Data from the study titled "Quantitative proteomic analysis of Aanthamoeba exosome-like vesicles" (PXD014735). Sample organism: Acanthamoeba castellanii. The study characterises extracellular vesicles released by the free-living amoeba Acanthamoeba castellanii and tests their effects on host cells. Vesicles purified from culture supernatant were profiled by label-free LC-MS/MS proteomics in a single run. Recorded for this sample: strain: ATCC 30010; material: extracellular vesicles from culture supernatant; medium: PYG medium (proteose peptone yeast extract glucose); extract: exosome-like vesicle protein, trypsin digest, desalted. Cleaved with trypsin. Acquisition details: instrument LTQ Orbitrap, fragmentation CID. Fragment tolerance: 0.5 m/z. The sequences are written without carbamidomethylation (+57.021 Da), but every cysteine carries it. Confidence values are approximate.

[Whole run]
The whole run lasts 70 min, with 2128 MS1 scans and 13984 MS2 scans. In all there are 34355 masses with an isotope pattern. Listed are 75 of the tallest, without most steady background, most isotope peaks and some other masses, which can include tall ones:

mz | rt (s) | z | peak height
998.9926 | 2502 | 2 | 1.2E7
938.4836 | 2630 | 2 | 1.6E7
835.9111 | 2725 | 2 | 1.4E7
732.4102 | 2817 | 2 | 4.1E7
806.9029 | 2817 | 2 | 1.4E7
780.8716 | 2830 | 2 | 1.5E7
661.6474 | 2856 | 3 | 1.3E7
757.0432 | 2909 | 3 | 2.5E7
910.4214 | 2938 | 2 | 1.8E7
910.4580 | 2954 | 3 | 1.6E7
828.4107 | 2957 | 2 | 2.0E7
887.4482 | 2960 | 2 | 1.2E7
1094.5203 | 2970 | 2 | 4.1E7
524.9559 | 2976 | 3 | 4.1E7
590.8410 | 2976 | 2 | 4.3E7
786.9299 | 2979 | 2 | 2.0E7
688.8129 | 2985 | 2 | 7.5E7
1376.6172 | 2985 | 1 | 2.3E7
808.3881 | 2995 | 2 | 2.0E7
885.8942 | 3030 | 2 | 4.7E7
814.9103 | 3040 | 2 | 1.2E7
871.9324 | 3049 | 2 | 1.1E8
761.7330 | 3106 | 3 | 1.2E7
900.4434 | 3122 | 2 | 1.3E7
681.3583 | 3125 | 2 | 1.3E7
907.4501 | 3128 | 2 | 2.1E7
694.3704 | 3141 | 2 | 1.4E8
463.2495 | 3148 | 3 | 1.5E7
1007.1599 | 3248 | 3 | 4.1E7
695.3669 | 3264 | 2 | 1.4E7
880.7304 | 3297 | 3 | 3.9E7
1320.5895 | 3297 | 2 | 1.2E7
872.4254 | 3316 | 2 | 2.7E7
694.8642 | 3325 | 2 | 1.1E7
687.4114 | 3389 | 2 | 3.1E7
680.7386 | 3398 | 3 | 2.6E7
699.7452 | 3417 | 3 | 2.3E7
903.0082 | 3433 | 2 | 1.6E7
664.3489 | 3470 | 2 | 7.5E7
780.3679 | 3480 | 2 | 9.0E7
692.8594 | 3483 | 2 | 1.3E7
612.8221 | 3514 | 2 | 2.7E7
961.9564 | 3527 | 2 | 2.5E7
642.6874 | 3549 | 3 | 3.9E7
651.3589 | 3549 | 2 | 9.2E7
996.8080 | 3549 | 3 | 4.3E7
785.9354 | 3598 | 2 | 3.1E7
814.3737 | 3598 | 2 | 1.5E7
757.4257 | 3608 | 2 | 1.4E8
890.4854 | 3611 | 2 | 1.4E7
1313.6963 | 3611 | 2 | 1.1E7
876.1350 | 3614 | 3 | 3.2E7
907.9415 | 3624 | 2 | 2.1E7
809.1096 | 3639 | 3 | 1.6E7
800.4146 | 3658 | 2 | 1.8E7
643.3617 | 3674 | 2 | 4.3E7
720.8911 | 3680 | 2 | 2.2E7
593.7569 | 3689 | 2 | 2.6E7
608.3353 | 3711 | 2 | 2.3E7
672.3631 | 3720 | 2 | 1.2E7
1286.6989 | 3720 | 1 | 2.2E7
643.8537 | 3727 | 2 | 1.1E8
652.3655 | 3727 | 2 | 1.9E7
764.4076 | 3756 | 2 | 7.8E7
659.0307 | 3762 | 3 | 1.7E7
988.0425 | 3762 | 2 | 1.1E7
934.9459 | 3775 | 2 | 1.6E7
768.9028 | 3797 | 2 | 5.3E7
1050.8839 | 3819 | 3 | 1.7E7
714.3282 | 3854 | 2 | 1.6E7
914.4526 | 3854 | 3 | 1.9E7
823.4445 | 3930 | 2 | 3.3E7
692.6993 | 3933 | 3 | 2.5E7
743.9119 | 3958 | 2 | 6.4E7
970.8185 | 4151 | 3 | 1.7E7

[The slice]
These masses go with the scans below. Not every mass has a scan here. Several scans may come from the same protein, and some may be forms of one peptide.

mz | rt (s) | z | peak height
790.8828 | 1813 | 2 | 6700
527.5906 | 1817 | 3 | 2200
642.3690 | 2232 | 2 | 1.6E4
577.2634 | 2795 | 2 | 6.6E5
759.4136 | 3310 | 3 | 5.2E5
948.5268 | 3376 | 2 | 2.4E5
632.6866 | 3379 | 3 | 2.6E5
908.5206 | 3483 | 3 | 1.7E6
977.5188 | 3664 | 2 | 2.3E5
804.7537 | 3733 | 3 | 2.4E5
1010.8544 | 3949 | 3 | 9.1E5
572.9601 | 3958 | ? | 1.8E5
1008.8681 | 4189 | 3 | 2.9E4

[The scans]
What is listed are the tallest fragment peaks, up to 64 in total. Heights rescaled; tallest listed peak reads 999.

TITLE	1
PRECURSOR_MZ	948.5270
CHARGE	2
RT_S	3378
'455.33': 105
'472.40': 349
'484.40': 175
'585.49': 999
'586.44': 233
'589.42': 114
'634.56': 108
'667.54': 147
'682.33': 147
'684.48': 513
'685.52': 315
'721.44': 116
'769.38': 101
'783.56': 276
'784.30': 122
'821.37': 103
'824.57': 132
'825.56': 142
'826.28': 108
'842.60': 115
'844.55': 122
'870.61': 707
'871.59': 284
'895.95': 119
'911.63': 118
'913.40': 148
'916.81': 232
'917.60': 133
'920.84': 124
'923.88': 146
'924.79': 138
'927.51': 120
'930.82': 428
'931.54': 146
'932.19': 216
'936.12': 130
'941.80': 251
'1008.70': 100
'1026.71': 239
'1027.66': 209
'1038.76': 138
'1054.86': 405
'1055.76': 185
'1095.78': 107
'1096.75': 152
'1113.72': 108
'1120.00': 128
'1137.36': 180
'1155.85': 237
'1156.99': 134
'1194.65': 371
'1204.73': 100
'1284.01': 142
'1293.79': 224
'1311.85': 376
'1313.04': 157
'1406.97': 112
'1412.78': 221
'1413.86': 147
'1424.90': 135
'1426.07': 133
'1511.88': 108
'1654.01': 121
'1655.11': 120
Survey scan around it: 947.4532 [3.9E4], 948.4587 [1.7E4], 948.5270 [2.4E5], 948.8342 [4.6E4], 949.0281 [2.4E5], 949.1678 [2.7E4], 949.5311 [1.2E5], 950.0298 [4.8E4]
Call: GDVLVEQTLASVVINNPK (very strong, 99%)
Labelled peaks:
455.33 → y4-NH3
472.40 → y4
484.40 → b5
585.49 → y5
586.44 → y5 isotope
667.54 → y6-NH3
684.48 → y6
783.56 → y7
824.57 → b8-H2O
825.56 → b8-NH3
842.60 → b8
870.61 → y8
871.59 → y8 isotope
941.80 → y9
1008.70 → b10-H2O
1026.71 → b10
1054.86 → y10
1055.76 → y10 isotope
1095.78 → b11-H2O
1096.75 → b11-NH3
1113.72 → b11
1155.85 → y11
1156.99 → y11 isotope
1284.01 → y12
1293.79 → b13-H2O
1311.85 → b13
1313.04 → b13 isotope
1406.97 → b14-H2O
1412.78 → y13
1413.86 → y13 isotope
1424.90 → b14
1426.07 → b14 isotope
1511.88 → y14

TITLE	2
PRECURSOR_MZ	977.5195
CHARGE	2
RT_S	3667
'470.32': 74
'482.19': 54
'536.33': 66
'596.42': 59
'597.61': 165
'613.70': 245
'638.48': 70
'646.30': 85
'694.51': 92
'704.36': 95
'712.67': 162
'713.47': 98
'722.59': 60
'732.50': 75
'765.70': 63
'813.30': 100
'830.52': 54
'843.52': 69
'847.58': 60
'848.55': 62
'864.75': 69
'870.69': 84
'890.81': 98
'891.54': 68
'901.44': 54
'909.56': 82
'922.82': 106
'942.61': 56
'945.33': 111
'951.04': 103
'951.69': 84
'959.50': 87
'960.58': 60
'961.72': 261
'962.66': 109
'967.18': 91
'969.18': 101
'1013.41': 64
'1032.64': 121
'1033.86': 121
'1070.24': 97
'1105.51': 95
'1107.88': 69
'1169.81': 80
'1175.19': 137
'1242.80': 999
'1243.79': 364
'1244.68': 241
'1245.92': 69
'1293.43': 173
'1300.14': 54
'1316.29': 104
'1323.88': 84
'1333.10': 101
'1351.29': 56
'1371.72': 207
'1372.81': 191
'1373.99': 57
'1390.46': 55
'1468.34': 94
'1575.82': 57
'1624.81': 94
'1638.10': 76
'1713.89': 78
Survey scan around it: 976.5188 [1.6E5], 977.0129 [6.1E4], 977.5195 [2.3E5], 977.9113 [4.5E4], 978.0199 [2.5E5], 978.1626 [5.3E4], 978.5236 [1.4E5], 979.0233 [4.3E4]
Call: AAVDLLEPLANDPVDFVR (strong, 90%)
Labelled peaks:
470.32 → b5
536.33 → y4
694.51 → b7-H2O
712.67 → b7
713.47 → b7 isotope
732.50 → y6
830.52 → y7-NH3
847.58 → y7
922.82 → b9
961.72 → y8
962.66 → y8 isotope
1032.64 → y9
1107.88 → b11
1242.80 → y11
1243.79 → y11 isotope
1371.72 → y12
1372.81 → y12 isotope

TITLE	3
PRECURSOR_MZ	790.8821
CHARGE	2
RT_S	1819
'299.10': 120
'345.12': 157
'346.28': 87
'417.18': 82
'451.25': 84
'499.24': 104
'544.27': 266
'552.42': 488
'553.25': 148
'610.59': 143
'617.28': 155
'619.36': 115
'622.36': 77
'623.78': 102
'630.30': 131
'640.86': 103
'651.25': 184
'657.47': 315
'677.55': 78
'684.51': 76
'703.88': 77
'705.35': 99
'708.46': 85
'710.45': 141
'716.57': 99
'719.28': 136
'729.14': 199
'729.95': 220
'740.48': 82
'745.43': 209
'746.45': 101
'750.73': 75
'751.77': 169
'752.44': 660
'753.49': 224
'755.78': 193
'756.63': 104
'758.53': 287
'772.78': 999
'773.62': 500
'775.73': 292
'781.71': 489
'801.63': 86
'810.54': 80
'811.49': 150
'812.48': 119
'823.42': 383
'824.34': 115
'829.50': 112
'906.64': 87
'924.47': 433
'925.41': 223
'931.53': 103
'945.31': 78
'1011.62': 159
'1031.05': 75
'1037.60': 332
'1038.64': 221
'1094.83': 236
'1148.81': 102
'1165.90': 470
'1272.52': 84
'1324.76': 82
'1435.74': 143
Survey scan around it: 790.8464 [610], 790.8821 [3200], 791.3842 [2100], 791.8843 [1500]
Call: ADASAQLTATVTCGSK (very strong, 99%)
Labelled peaks:
345.12 → b4
451.25 → y4
544.27 → b6
552.42 → y5
553.25 → y5 isotope
651.25 → y6
657.47 → b7
740.48 → b8-H2O
752.44 → y7
753.49 → y7 isotope
755.78 → y15(2+)
758.53 → b8
781.71 → p-H2O(2+)
811.49 → b9-H2O
823.42 → y8
824.34 → y8 isotope
829.50 → b9
924.47 → y9
925.41 → y9 isotope
1011.62 → b11-H2O
1037.60 → y10
1038.64 → y10 isotope
1165.90 → y11
1272.52 → b13-H2O

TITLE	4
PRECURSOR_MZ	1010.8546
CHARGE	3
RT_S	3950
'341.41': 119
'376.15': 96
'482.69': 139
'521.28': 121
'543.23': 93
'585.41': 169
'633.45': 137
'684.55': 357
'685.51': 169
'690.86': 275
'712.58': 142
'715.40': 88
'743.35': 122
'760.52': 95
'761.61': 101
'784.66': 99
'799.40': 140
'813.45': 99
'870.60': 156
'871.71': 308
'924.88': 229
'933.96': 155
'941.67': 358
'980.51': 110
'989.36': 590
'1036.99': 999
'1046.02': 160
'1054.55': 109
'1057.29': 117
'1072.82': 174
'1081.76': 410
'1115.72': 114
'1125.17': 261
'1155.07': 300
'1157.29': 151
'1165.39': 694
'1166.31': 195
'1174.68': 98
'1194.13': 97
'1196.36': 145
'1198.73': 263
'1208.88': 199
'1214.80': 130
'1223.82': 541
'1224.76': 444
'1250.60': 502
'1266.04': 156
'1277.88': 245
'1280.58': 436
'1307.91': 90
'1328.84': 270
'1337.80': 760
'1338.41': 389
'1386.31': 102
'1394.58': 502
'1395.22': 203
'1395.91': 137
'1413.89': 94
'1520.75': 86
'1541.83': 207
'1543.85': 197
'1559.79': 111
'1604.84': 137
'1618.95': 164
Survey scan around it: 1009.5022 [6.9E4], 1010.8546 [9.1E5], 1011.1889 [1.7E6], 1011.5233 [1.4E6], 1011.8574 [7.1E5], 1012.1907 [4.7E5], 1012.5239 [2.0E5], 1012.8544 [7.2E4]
Against scan 1, this peptide measures about 1134.50 Da heavier. The peaks in common include that scan's y5, y6, y8, y9 and y10. Shifted by that mass: scan 1's b5 to 1618.95 (b15 here).
Call: FDLGVSCQLDGDVLVEQTLASVVINNPK (strong, 90%)
Labelled peaks:
376.15 → b3
585.41 → y5
684.55 → y6
685.51 → y6 isotope
760.52 → b14(2+)
813.45 → y15(2+)
870.60 → y8
941.67 → y9
989.36 → b18(2+)
1054.55 → y10
1115.72 → b21-H2O(2+)
1165.39 → b22-H2O(2+)
1214.80 → b23-H2O(2+)
1223.82 → b23(2+)
1250.60 → y23(2+)
1280.58 → b24(2+)
1394.58 → b26(2+)
1618.95 → b15

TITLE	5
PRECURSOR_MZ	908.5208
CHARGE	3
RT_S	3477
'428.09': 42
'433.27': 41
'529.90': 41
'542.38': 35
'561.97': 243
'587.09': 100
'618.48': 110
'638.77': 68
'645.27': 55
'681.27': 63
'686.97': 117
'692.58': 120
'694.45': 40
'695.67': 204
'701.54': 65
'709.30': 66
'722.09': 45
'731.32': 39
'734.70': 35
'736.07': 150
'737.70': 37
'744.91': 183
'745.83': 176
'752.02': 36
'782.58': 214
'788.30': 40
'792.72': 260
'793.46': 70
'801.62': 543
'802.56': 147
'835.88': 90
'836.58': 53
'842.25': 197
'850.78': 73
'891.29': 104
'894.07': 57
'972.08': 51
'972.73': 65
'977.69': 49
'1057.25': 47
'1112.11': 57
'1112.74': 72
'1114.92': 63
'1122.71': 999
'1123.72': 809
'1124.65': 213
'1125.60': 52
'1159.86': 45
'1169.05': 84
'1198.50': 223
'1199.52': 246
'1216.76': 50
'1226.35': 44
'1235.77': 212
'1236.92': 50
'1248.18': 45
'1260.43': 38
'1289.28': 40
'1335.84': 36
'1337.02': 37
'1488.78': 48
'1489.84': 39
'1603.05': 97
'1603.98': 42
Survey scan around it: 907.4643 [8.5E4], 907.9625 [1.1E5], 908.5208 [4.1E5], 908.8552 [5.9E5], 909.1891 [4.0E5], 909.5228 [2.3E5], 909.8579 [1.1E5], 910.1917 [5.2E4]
Call: TVQPAPARPSVDGIVIPDQPLALLQK (strong, 90%)
Labelled peaks:
561.97 → y10(2+)
618.48 → y11(2+)
695.67 → b14(2+)
736.07 → b15-H2O(2+)
744.91 → b15(2+)
782.58 → y7
792.72 → b16-H2O(2+)
801.62 → b16(2+)
842.25 → y24(3+)
1112.11 → b22(2+)
1122.71 → y10
1123.72 → y10 isotope
1169.05 → b23(2+)
1198.50 → y23(2+)
1235.77 → y11
1236.92 → y11 isotope
1289.28 → b25(2+)
1488.78 → b15
1489.84 → b15 isotope
1603.05 → y15-NH3
1603.98 → y15-NH3 isotope

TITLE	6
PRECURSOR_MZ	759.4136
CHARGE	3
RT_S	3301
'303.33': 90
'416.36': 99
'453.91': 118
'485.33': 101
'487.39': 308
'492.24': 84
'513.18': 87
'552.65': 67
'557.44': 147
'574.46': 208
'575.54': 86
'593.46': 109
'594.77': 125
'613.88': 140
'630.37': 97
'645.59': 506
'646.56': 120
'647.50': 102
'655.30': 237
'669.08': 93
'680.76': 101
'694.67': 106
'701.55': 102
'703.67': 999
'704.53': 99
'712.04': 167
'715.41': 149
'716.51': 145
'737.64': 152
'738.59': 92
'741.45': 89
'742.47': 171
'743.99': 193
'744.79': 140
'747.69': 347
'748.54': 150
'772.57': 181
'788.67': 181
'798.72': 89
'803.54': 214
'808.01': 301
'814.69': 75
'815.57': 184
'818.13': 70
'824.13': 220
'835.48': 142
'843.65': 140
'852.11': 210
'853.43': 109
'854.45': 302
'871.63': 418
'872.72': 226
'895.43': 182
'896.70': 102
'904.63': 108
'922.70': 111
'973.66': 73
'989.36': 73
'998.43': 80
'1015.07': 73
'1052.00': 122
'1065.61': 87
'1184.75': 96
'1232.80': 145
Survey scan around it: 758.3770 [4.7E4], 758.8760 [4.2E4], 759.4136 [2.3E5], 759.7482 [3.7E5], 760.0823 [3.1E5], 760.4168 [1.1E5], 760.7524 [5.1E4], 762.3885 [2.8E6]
Call: VSLSTAAAAVPYLQTSAASALQR (very strong, 99%)
Labelled peaks:
303.33 → y2
416.36 → y3
487.39 → y4
557.44 → y5-NH3 or b12-H2O(2+)
574.46 → y5
575.54 → y5 isotope
630.37 → b7
645.59 → y6
646.56 → y6 isotope
655.30 → y12(2+)
701.55 → b8
703.67 → y13(2+)
716.51 → y7
737.64 → b15(2+)
772.57 → b9
788.67 → y15(2+)
803.54 → y8
824.13 → y16(2+)
852.11 → b18(2+)
871.63 → b10
872.72 → b10 isotope
895.43 → y18(2+) or b19(2+)
904.63 → y9
989.36 → y20(2+)
1052.00 → b22(2+)

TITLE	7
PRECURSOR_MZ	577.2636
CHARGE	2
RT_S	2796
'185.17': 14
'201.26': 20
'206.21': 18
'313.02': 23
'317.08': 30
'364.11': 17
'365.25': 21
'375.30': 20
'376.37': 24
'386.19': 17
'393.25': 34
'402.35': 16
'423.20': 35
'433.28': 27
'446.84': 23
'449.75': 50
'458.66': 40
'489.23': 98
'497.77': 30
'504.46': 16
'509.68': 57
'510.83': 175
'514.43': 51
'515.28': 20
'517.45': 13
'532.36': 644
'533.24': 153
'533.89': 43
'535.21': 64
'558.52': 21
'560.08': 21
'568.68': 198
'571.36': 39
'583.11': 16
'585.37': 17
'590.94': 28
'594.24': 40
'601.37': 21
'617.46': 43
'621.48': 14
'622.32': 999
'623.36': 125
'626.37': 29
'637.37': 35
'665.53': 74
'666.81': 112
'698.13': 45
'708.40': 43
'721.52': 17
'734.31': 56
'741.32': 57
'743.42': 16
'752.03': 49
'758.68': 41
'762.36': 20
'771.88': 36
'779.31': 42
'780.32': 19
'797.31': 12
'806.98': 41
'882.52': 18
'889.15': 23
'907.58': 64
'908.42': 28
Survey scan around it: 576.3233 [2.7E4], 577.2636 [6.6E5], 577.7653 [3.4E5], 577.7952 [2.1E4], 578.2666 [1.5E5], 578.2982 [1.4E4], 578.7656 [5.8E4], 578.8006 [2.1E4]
Call: FDLGVSCQLD (very strong, 99%)
Labelled peaks:
376.37 → b3
433.28 → b4
514.43 → b5-H2O
515.28 → b5-H2O isotope
532.36 → b5
533.24 → b5 isotope
535.21 → y4
601.37 → b6-H2O
622.32 → y5
623.36 → y5 isotope
779.31 → b7
780.32 → b7 isotope
907.58 → b8
908.42 → b8 isotope

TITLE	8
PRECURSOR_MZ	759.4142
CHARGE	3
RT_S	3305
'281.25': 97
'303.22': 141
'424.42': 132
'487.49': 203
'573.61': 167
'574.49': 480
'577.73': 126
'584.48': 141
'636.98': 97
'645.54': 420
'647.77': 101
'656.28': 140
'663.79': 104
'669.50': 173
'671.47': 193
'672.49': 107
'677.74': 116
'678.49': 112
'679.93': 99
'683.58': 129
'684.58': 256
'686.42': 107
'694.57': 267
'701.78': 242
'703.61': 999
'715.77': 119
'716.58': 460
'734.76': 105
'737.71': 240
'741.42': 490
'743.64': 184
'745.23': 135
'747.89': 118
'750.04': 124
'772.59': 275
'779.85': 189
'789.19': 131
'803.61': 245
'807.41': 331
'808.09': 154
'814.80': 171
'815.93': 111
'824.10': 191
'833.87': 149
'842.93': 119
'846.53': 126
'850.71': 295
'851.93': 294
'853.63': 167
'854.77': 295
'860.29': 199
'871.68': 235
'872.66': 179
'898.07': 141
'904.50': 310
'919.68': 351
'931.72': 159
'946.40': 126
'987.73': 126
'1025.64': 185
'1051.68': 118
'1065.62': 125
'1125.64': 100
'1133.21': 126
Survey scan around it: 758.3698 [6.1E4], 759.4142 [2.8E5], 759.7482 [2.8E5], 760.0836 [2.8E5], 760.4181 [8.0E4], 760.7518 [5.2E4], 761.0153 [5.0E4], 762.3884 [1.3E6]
Same precursor as scan 6 and at about the same time. Recurring here: that scan's y4, y5, y6, y7, y8, y9, y13(2+) and y16(2+).
Call: VSLSTAAAAVPYLQTSAASALQR (very strong, 99%)
Labelled peaks:
303.22 → y2
487.49 → y4
573.61 → y11(2+)
574.49 → y5
645.54 → y6
703.61 → y13(2+)
716.58 → y7
737.71 → b15(2+)
772.59 → b9
803.61 → y8
824.10 → y16(2+)
853.63 → b10-H2O
871.68 → b10
904.50 → y9
987.73 → b21(2+)
1051.68 → b22(2+)

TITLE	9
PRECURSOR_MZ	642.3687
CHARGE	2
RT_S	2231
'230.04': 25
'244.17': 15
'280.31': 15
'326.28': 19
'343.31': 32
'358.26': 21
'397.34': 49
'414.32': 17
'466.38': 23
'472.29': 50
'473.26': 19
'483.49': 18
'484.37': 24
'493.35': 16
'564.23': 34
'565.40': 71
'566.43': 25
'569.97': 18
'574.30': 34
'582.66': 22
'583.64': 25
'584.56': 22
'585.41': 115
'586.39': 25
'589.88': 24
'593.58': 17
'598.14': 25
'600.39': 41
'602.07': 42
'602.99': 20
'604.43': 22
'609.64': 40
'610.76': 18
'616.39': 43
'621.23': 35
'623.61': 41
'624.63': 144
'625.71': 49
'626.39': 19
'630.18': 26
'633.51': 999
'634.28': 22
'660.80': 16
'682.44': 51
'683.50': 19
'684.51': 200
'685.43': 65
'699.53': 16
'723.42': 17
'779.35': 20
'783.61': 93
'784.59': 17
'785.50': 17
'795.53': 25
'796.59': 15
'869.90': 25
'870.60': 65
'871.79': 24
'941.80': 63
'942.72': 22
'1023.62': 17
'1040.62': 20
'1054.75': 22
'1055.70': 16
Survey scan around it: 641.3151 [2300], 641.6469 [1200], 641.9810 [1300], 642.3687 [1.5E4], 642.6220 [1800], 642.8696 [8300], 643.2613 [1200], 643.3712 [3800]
Against scan 1, this peptide measures about 612.32 Da lighter. Recurring here: scan 1's y4, y5, y6, y7, y8 and y10. Shifted by that mass: that scan's b13 to 699.53 (b7 here).
Call: QTLASVVINNPK (very strong, 99%)
Labelled peaks:
343.31 → b3
358.26 → y3
397.34 → b4-NH3
472.29 → y4
473.26 → y4 isotope
484.37 → b5-NH3
585.41 → y5
586.39 → y5 isotope
600.39 → b6
633.51 → p-H2O(2+)
682.44 → b7-NH3
683.50 → b7-NH3 isotope
684.51 → y6
685.43 → y6 isotope
699.53 → b7
783.61 → y7
795.53 → b8-NH3
796.59 → b8-NH3 isotope
870.60 → y8
871.79 → y8 isotope
1040.62 → b10
1054.75 → y10
1055.70 → y10 isotope

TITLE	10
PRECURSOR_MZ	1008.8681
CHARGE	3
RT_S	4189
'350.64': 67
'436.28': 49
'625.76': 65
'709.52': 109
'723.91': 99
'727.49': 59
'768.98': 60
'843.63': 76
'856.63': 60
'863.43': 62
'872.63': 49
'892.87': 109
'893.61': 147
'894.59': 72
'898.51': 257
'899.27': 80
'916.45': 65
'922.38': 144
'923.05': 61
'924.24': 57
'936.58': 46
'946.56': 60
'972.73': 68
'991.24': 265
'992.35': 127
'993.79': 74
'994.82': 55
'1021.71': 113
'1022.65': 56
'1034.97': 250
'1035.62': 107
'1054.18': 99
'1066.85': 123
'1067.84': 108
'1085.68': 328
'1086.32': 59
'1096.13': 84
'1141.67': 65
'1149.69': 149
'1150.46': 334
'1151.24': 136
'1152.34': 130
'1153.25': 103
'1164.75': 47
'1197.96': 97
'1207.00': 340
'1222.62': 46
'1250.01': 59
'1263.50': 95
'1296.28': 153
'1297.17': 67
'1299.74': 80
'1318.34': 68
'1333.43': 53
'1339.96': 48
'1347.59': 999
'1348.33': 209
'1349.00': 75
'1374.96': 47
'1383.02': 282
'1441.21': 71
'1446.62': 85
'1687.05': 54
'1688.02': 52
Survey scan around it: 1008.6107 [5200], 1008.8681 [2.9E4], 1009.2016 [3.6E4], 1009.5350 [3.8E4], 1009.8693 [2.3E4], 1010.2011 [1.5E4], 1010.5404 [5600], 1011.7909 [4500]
Call: TCAPALLETPERPLVELLQGIWTSMAK (strong, 85%)
Labelled peaks:
436.28 → y4
709.52 → b7-H2O
723.91 → y19(3+)
727.49 → b7
843.63 → y15(2+)
856.63 → b8
893.61 → y8
894.59 → y8 isotope
898.51 → y24(3+)
993.79 → b18-H2O(2+)
1021.71 → y9
1022.65 → y9 isotope
1034.97 → y18(2+)
1066.85 → b19(2+)
1086.32 → b20-H2O(2+)
1149.69 → y20(2+)
1339.96 → b12

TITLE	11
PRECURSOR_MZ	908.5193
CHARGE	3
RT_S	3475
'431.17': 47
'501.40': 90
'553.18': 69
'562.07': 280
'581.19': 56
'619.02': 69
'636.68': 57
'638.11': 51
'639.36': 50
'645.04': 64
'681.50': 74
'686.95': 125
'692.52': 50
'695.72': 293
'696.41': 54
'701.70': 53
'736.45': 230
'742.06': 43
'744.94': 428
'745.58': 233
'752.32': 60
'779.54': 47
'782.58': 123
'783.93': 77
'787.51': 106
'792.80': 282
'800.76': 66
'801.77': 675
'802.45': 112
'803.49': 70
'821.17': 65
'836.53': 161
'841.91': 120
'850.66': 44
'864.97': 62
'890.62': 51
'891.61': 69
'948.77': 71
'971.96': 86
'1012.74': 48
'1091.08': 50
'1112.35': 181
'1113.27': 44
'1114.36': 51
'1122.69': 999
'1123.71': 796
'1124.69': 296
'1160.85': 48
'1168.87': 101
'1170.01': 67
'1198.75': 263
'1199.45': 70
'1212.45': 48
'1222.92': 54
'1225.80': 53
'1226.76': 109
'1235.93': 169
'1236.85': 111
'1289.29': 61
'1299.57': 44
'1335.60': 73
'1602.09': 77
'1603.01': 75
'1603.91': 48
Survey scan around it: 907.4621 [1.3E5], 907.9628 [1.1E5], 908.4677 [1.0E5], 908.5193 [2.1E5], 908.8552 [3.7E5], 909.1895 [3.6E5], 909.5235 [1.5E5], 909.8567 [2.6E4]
The same precursor as scan 5 and at about the same time. Shared peaks include scan 5's b16(2+), b22(2+), b23(2+), b25(2+), y7, y10, y10(2+) and y11.
Call: TVQPAPARPSVDGIVIPDQPLALLQK (strong, 90%)
Labelled peaks:
501.40 → y4
562.07 → y10(2+)
695.72 → b14(2+)
744.94 → b15(2+)
782.58 → y7
801.77 → b16(2+)
841.91 → y24(3+) or b17-NH3(2+)
971.96 → b19(2+)
1112.35 → b22(2+)
1114.36 → y21(2+)
1122.69 → y10
1123.71 → y10 isotope
1168.87 → b23(2+)
1235.93 → y11
1236.85 → y11 isotope
1289.29 → b25(2+)

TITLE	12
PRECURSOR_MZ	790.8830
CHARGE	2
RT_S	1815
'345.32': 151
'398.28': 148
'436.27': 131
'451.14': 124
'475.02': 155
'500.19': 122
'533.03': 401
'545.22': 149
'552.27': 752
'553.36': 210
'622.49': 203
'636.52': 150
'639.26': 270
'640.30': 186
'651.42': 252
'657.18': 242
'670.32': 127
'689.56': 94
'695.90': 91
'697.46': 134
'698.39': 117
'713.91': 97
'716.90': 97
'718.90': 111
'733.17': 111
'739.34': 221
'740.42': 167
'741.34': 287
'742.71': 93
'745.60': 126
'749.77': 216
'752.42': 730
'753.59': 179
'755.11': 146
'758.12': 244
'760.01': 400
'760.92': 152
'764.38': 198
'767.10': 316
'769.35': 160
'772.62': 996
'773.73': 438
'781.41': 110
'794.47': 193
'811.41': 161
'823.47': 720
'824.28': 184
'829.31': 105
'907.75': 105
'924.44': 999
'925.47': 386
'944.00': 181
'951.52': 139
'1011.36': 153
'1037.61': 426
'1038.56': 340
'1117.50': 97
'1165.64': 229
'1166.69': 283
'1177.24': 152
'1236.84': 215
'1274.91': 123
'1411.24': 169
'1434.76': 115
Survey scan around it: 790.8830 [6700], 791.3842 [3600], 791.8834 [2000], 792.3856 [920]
The same precursor as scan 3 and at about the same time. The peaks in common include that scan's y4, y5, y6, y7, y8, y9, y10 and y11.
Call: ADASAQLTATVTCGSK (very strong, 99%)
Labelled peaks:
345.32 → b4
398.28 → b5-H2O
451.14 → y4
552.27 → y5
553.36 → y5 isotope
651.42 → y6
741.34 → b8-NH3
752.42 → y7
753.59 → y7 isotope
811.41 → b9-H2O
823.47 → y8
824.28 → y8 isotope
829.31 → b9
924.44 → y9
925.47 → y9 isotope
1037.61 → y10
1038.56 → y10 isotope
1165.64 → y11
1434.76 → b15

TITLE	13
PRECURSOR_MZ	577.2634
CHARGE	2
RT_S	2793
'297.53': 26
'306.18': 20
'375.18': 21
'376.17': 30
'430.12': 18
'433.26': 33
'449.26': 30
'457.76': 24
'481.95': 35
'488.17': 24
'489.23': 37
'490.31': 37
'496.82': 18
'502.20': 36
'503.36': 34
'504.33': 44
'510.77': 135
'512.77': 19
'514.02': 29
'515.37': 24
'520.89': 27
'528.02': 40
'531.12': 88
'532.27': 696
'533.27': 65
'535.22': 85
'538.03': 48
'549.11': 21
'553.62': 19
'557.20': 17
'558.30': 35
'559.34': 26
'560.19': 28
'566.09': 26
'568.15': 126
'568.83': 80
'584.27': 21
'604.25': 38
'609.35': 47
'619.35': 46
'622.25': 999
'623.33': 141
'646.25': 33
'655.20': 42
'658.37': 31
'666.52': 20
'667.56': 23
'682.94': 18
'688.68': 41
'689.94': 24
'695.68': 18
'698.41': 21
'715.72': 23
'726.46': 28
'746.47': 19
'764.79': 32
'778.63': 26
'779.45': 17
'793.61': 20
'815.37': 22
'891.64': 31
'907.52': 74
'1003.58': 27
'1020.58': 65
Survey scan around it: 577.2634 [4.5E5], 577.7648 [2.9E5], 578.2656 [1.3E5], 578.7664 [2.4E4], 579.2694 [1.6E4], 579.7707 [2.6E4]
Same precursor as scan 7 and at about the same time. Recurring here: scan 7's b3, b4, b5, b8, y4 and y5.
Call: FDLGVSCQLD (very strong, 99%)
Labelled peaks:
375.18 → y3
376.17 → b3
433.26 → b4
504.33 → a5
532.27 → b5
533.27 → b5 isotope
535.22 → y4
568.15 → p-H2O(2+)
604.25 → y5-H2O
619.35 → b6
622.25 → y5
623.33 → y5 isotope
907.52 → b8
1020.58 → b9

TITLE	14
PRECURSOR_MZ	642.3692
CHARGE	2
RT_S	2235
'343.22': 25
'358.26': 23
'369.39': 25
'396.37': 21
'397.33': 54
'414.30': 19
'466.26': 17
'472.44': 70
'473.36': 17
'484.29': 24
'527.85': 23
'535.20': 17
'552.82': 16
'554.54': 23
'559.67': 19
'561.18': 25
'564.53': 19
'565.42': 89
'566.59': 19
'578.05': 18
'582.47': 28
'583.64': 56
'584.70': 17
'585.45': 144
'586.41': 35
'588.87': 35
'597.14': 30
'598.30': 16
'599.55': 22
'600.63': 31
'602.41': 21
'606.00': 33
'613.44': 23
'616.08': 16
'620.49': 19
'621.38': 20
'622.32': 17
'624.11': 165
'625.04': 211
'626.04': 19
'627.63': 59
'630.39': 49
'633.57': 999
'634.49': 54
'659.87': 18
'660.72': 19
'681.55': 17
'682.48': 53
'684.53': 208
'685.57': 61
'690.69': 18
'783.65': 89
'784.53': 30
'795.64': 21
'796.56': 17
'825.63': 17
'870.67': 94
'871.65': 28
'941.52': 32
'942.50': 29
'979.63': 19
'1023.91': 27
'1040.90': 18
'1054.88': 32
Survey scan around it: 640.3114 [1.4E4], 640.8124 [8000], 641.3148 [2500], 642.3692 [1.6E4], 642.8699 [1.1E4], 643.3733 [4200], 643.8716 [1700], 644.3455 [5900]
The same precursor as scan 9 and at about the same time. Shared peaks include that scan's b6, y3, y4, y5, y6, y7, y8 and y10.
Call: QTLASVVINNPK (very strong, 99%)
Labelled peaks:
358.26 → y3
396.37 → b4-H2O
397.33 → b4-NH3
472.44 → y4
473.36 → y4 isotope
582.47 → b6-H2O
585.45 → y5
586.41 → y5 isotope
600.63 → b6
633.57 → p-H2O(2+)
682.48 → b7-NH3
684.53 → y6
685.57 → y6 isotope
783.65 → y7
784.53 → y7 isotope
795.64 → b8-NH3
870.67 → y8
871.65 → y8 isotope
1054.88 → y10

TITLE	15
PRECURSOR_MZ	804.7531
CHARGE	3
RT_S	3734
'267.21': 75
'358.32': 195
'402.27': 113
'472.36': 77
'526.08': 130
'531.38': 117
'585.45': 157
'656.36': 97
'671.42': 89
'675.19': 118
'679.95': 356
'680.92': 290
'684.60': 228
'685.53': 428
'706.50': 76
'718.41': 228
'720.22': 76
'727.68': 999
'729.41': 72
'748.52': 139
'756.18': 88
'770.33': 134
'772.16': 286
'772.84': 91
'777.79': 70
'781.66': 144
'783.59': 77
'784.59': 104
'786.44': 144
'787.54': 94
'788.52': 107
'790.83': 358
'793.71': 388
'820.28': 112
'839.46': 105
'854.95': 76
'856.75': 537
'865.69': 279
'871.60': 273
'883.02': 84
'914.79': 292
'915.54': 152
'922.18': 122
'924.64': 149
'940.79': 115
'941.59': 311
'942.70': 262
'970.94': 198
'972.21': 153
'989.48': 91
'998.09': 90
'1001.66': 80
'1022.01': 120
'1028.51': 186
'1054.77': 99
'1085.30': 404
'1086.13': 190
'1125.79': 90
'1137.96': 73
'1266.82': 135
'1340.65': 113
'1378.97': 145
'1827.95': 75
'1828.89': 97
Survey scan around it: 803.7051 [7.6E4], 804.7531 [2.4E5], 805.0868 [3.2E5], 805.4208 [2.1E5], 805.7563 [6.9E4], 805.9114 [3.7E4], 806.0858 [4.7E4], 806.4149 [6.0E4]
Compared with scan 1, the neutral mass is about 516.20 Da heavier. Recurring here: scan 1's y4, y5, y6, y7, y9 and y10. Shifted by that mass: scan 1's b13 to 1827.95 (b17 here).
Call: CQLDGDVLVEQTLASVVINNPK (very strong, 99%)
Labelled peaks:
358.32 → y3
402.27 → b3
472.36 → y4
585.45 → y5
679.95 → b12(2+)
684.60 → y6
727.68 → b13-H2O(2+)
770.33 → b7-H2O
772.16 → b14(2+)
783.59 → y7
788.52 → b7
914.79 → b17(2+)
924.64 → y9-NH3
941.59 → y9
970.94 → b18(2+)
1028.51 → b19(2+)
1054.77 → y10
1085.30 → b20(2+)
1266.82 → y12-NH3
1340.65 → b12-H2O
1827.95 → b17
1828.89 → b17 isotope

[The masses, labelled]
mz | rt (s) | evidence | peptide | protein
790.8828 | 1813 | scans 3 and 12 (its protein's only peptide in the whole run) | ADASAQLTATVTCGSK | Uncharacterized protein (L8GF27) (rests on one peptide)
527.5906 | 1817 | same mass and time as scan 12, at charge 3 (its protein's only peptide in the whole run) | ADASAQLTATVTCGSK | Uncharacterized protein (L8GF27) (rests on one peptide)
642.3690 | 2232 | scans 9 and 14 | QTLASVVINNPK | Uncharacterized protein (L8H7I2)
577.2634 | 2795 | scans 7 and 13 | FDLGVSCQLD | Uncharacterized protein (L8H7I2)
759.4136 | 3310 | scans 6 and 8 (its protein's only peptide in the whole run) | VSLSTAAAAVPYLQTSAASALQR | Chitinaselike domain containing protein (L8HK80) (rests on one peptide)
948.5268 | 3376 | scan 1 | GDVLVEQTLASVVINNPK | Uncharacterized protein (L8H7I2)
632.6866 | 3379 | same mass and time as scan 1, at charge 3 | GDVLVEQTLASVVINNPK | Uncharacterized protein (L8H7I2)
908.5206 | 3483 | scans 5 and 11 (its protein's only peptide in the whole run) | TVQPAPARPSVDGIVIPDQPLALLQK | Carboxylesterase superfamily protein (L8GEL0) (rests on one peptide)
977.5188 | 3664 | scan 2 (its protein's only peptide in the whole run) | AAVDLLEPLANDPVDFVR | Proteasome 26S subunit, nonATPase, 1, putative (L8GVI7) (rests on one peptide)
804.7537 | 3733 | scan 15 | CQLDGDVLVEQTLASVVINNPK | Uncharacterized protein (L8H7I2)
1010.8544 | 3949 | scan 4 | FDLGVSCQLDGDVLVEQTLASVVINNPK | Uncharacterized protein (L8H7I2)
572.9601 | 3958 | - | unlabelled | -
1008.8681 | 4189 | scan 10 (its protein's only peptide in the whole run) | TCAPALLETPERPLVELLQGIWTSMAK | Carboxylic ester hydrolase (L8GRI8) (rests on one peptide)

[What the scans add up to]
- Scans 1, 4, 7, 9, 13, 14 and 15: 5 peptides of Uncharacterized protein (ACA1_282450, L8H7I2). These scans cover residues 138-165 of its 188 residues.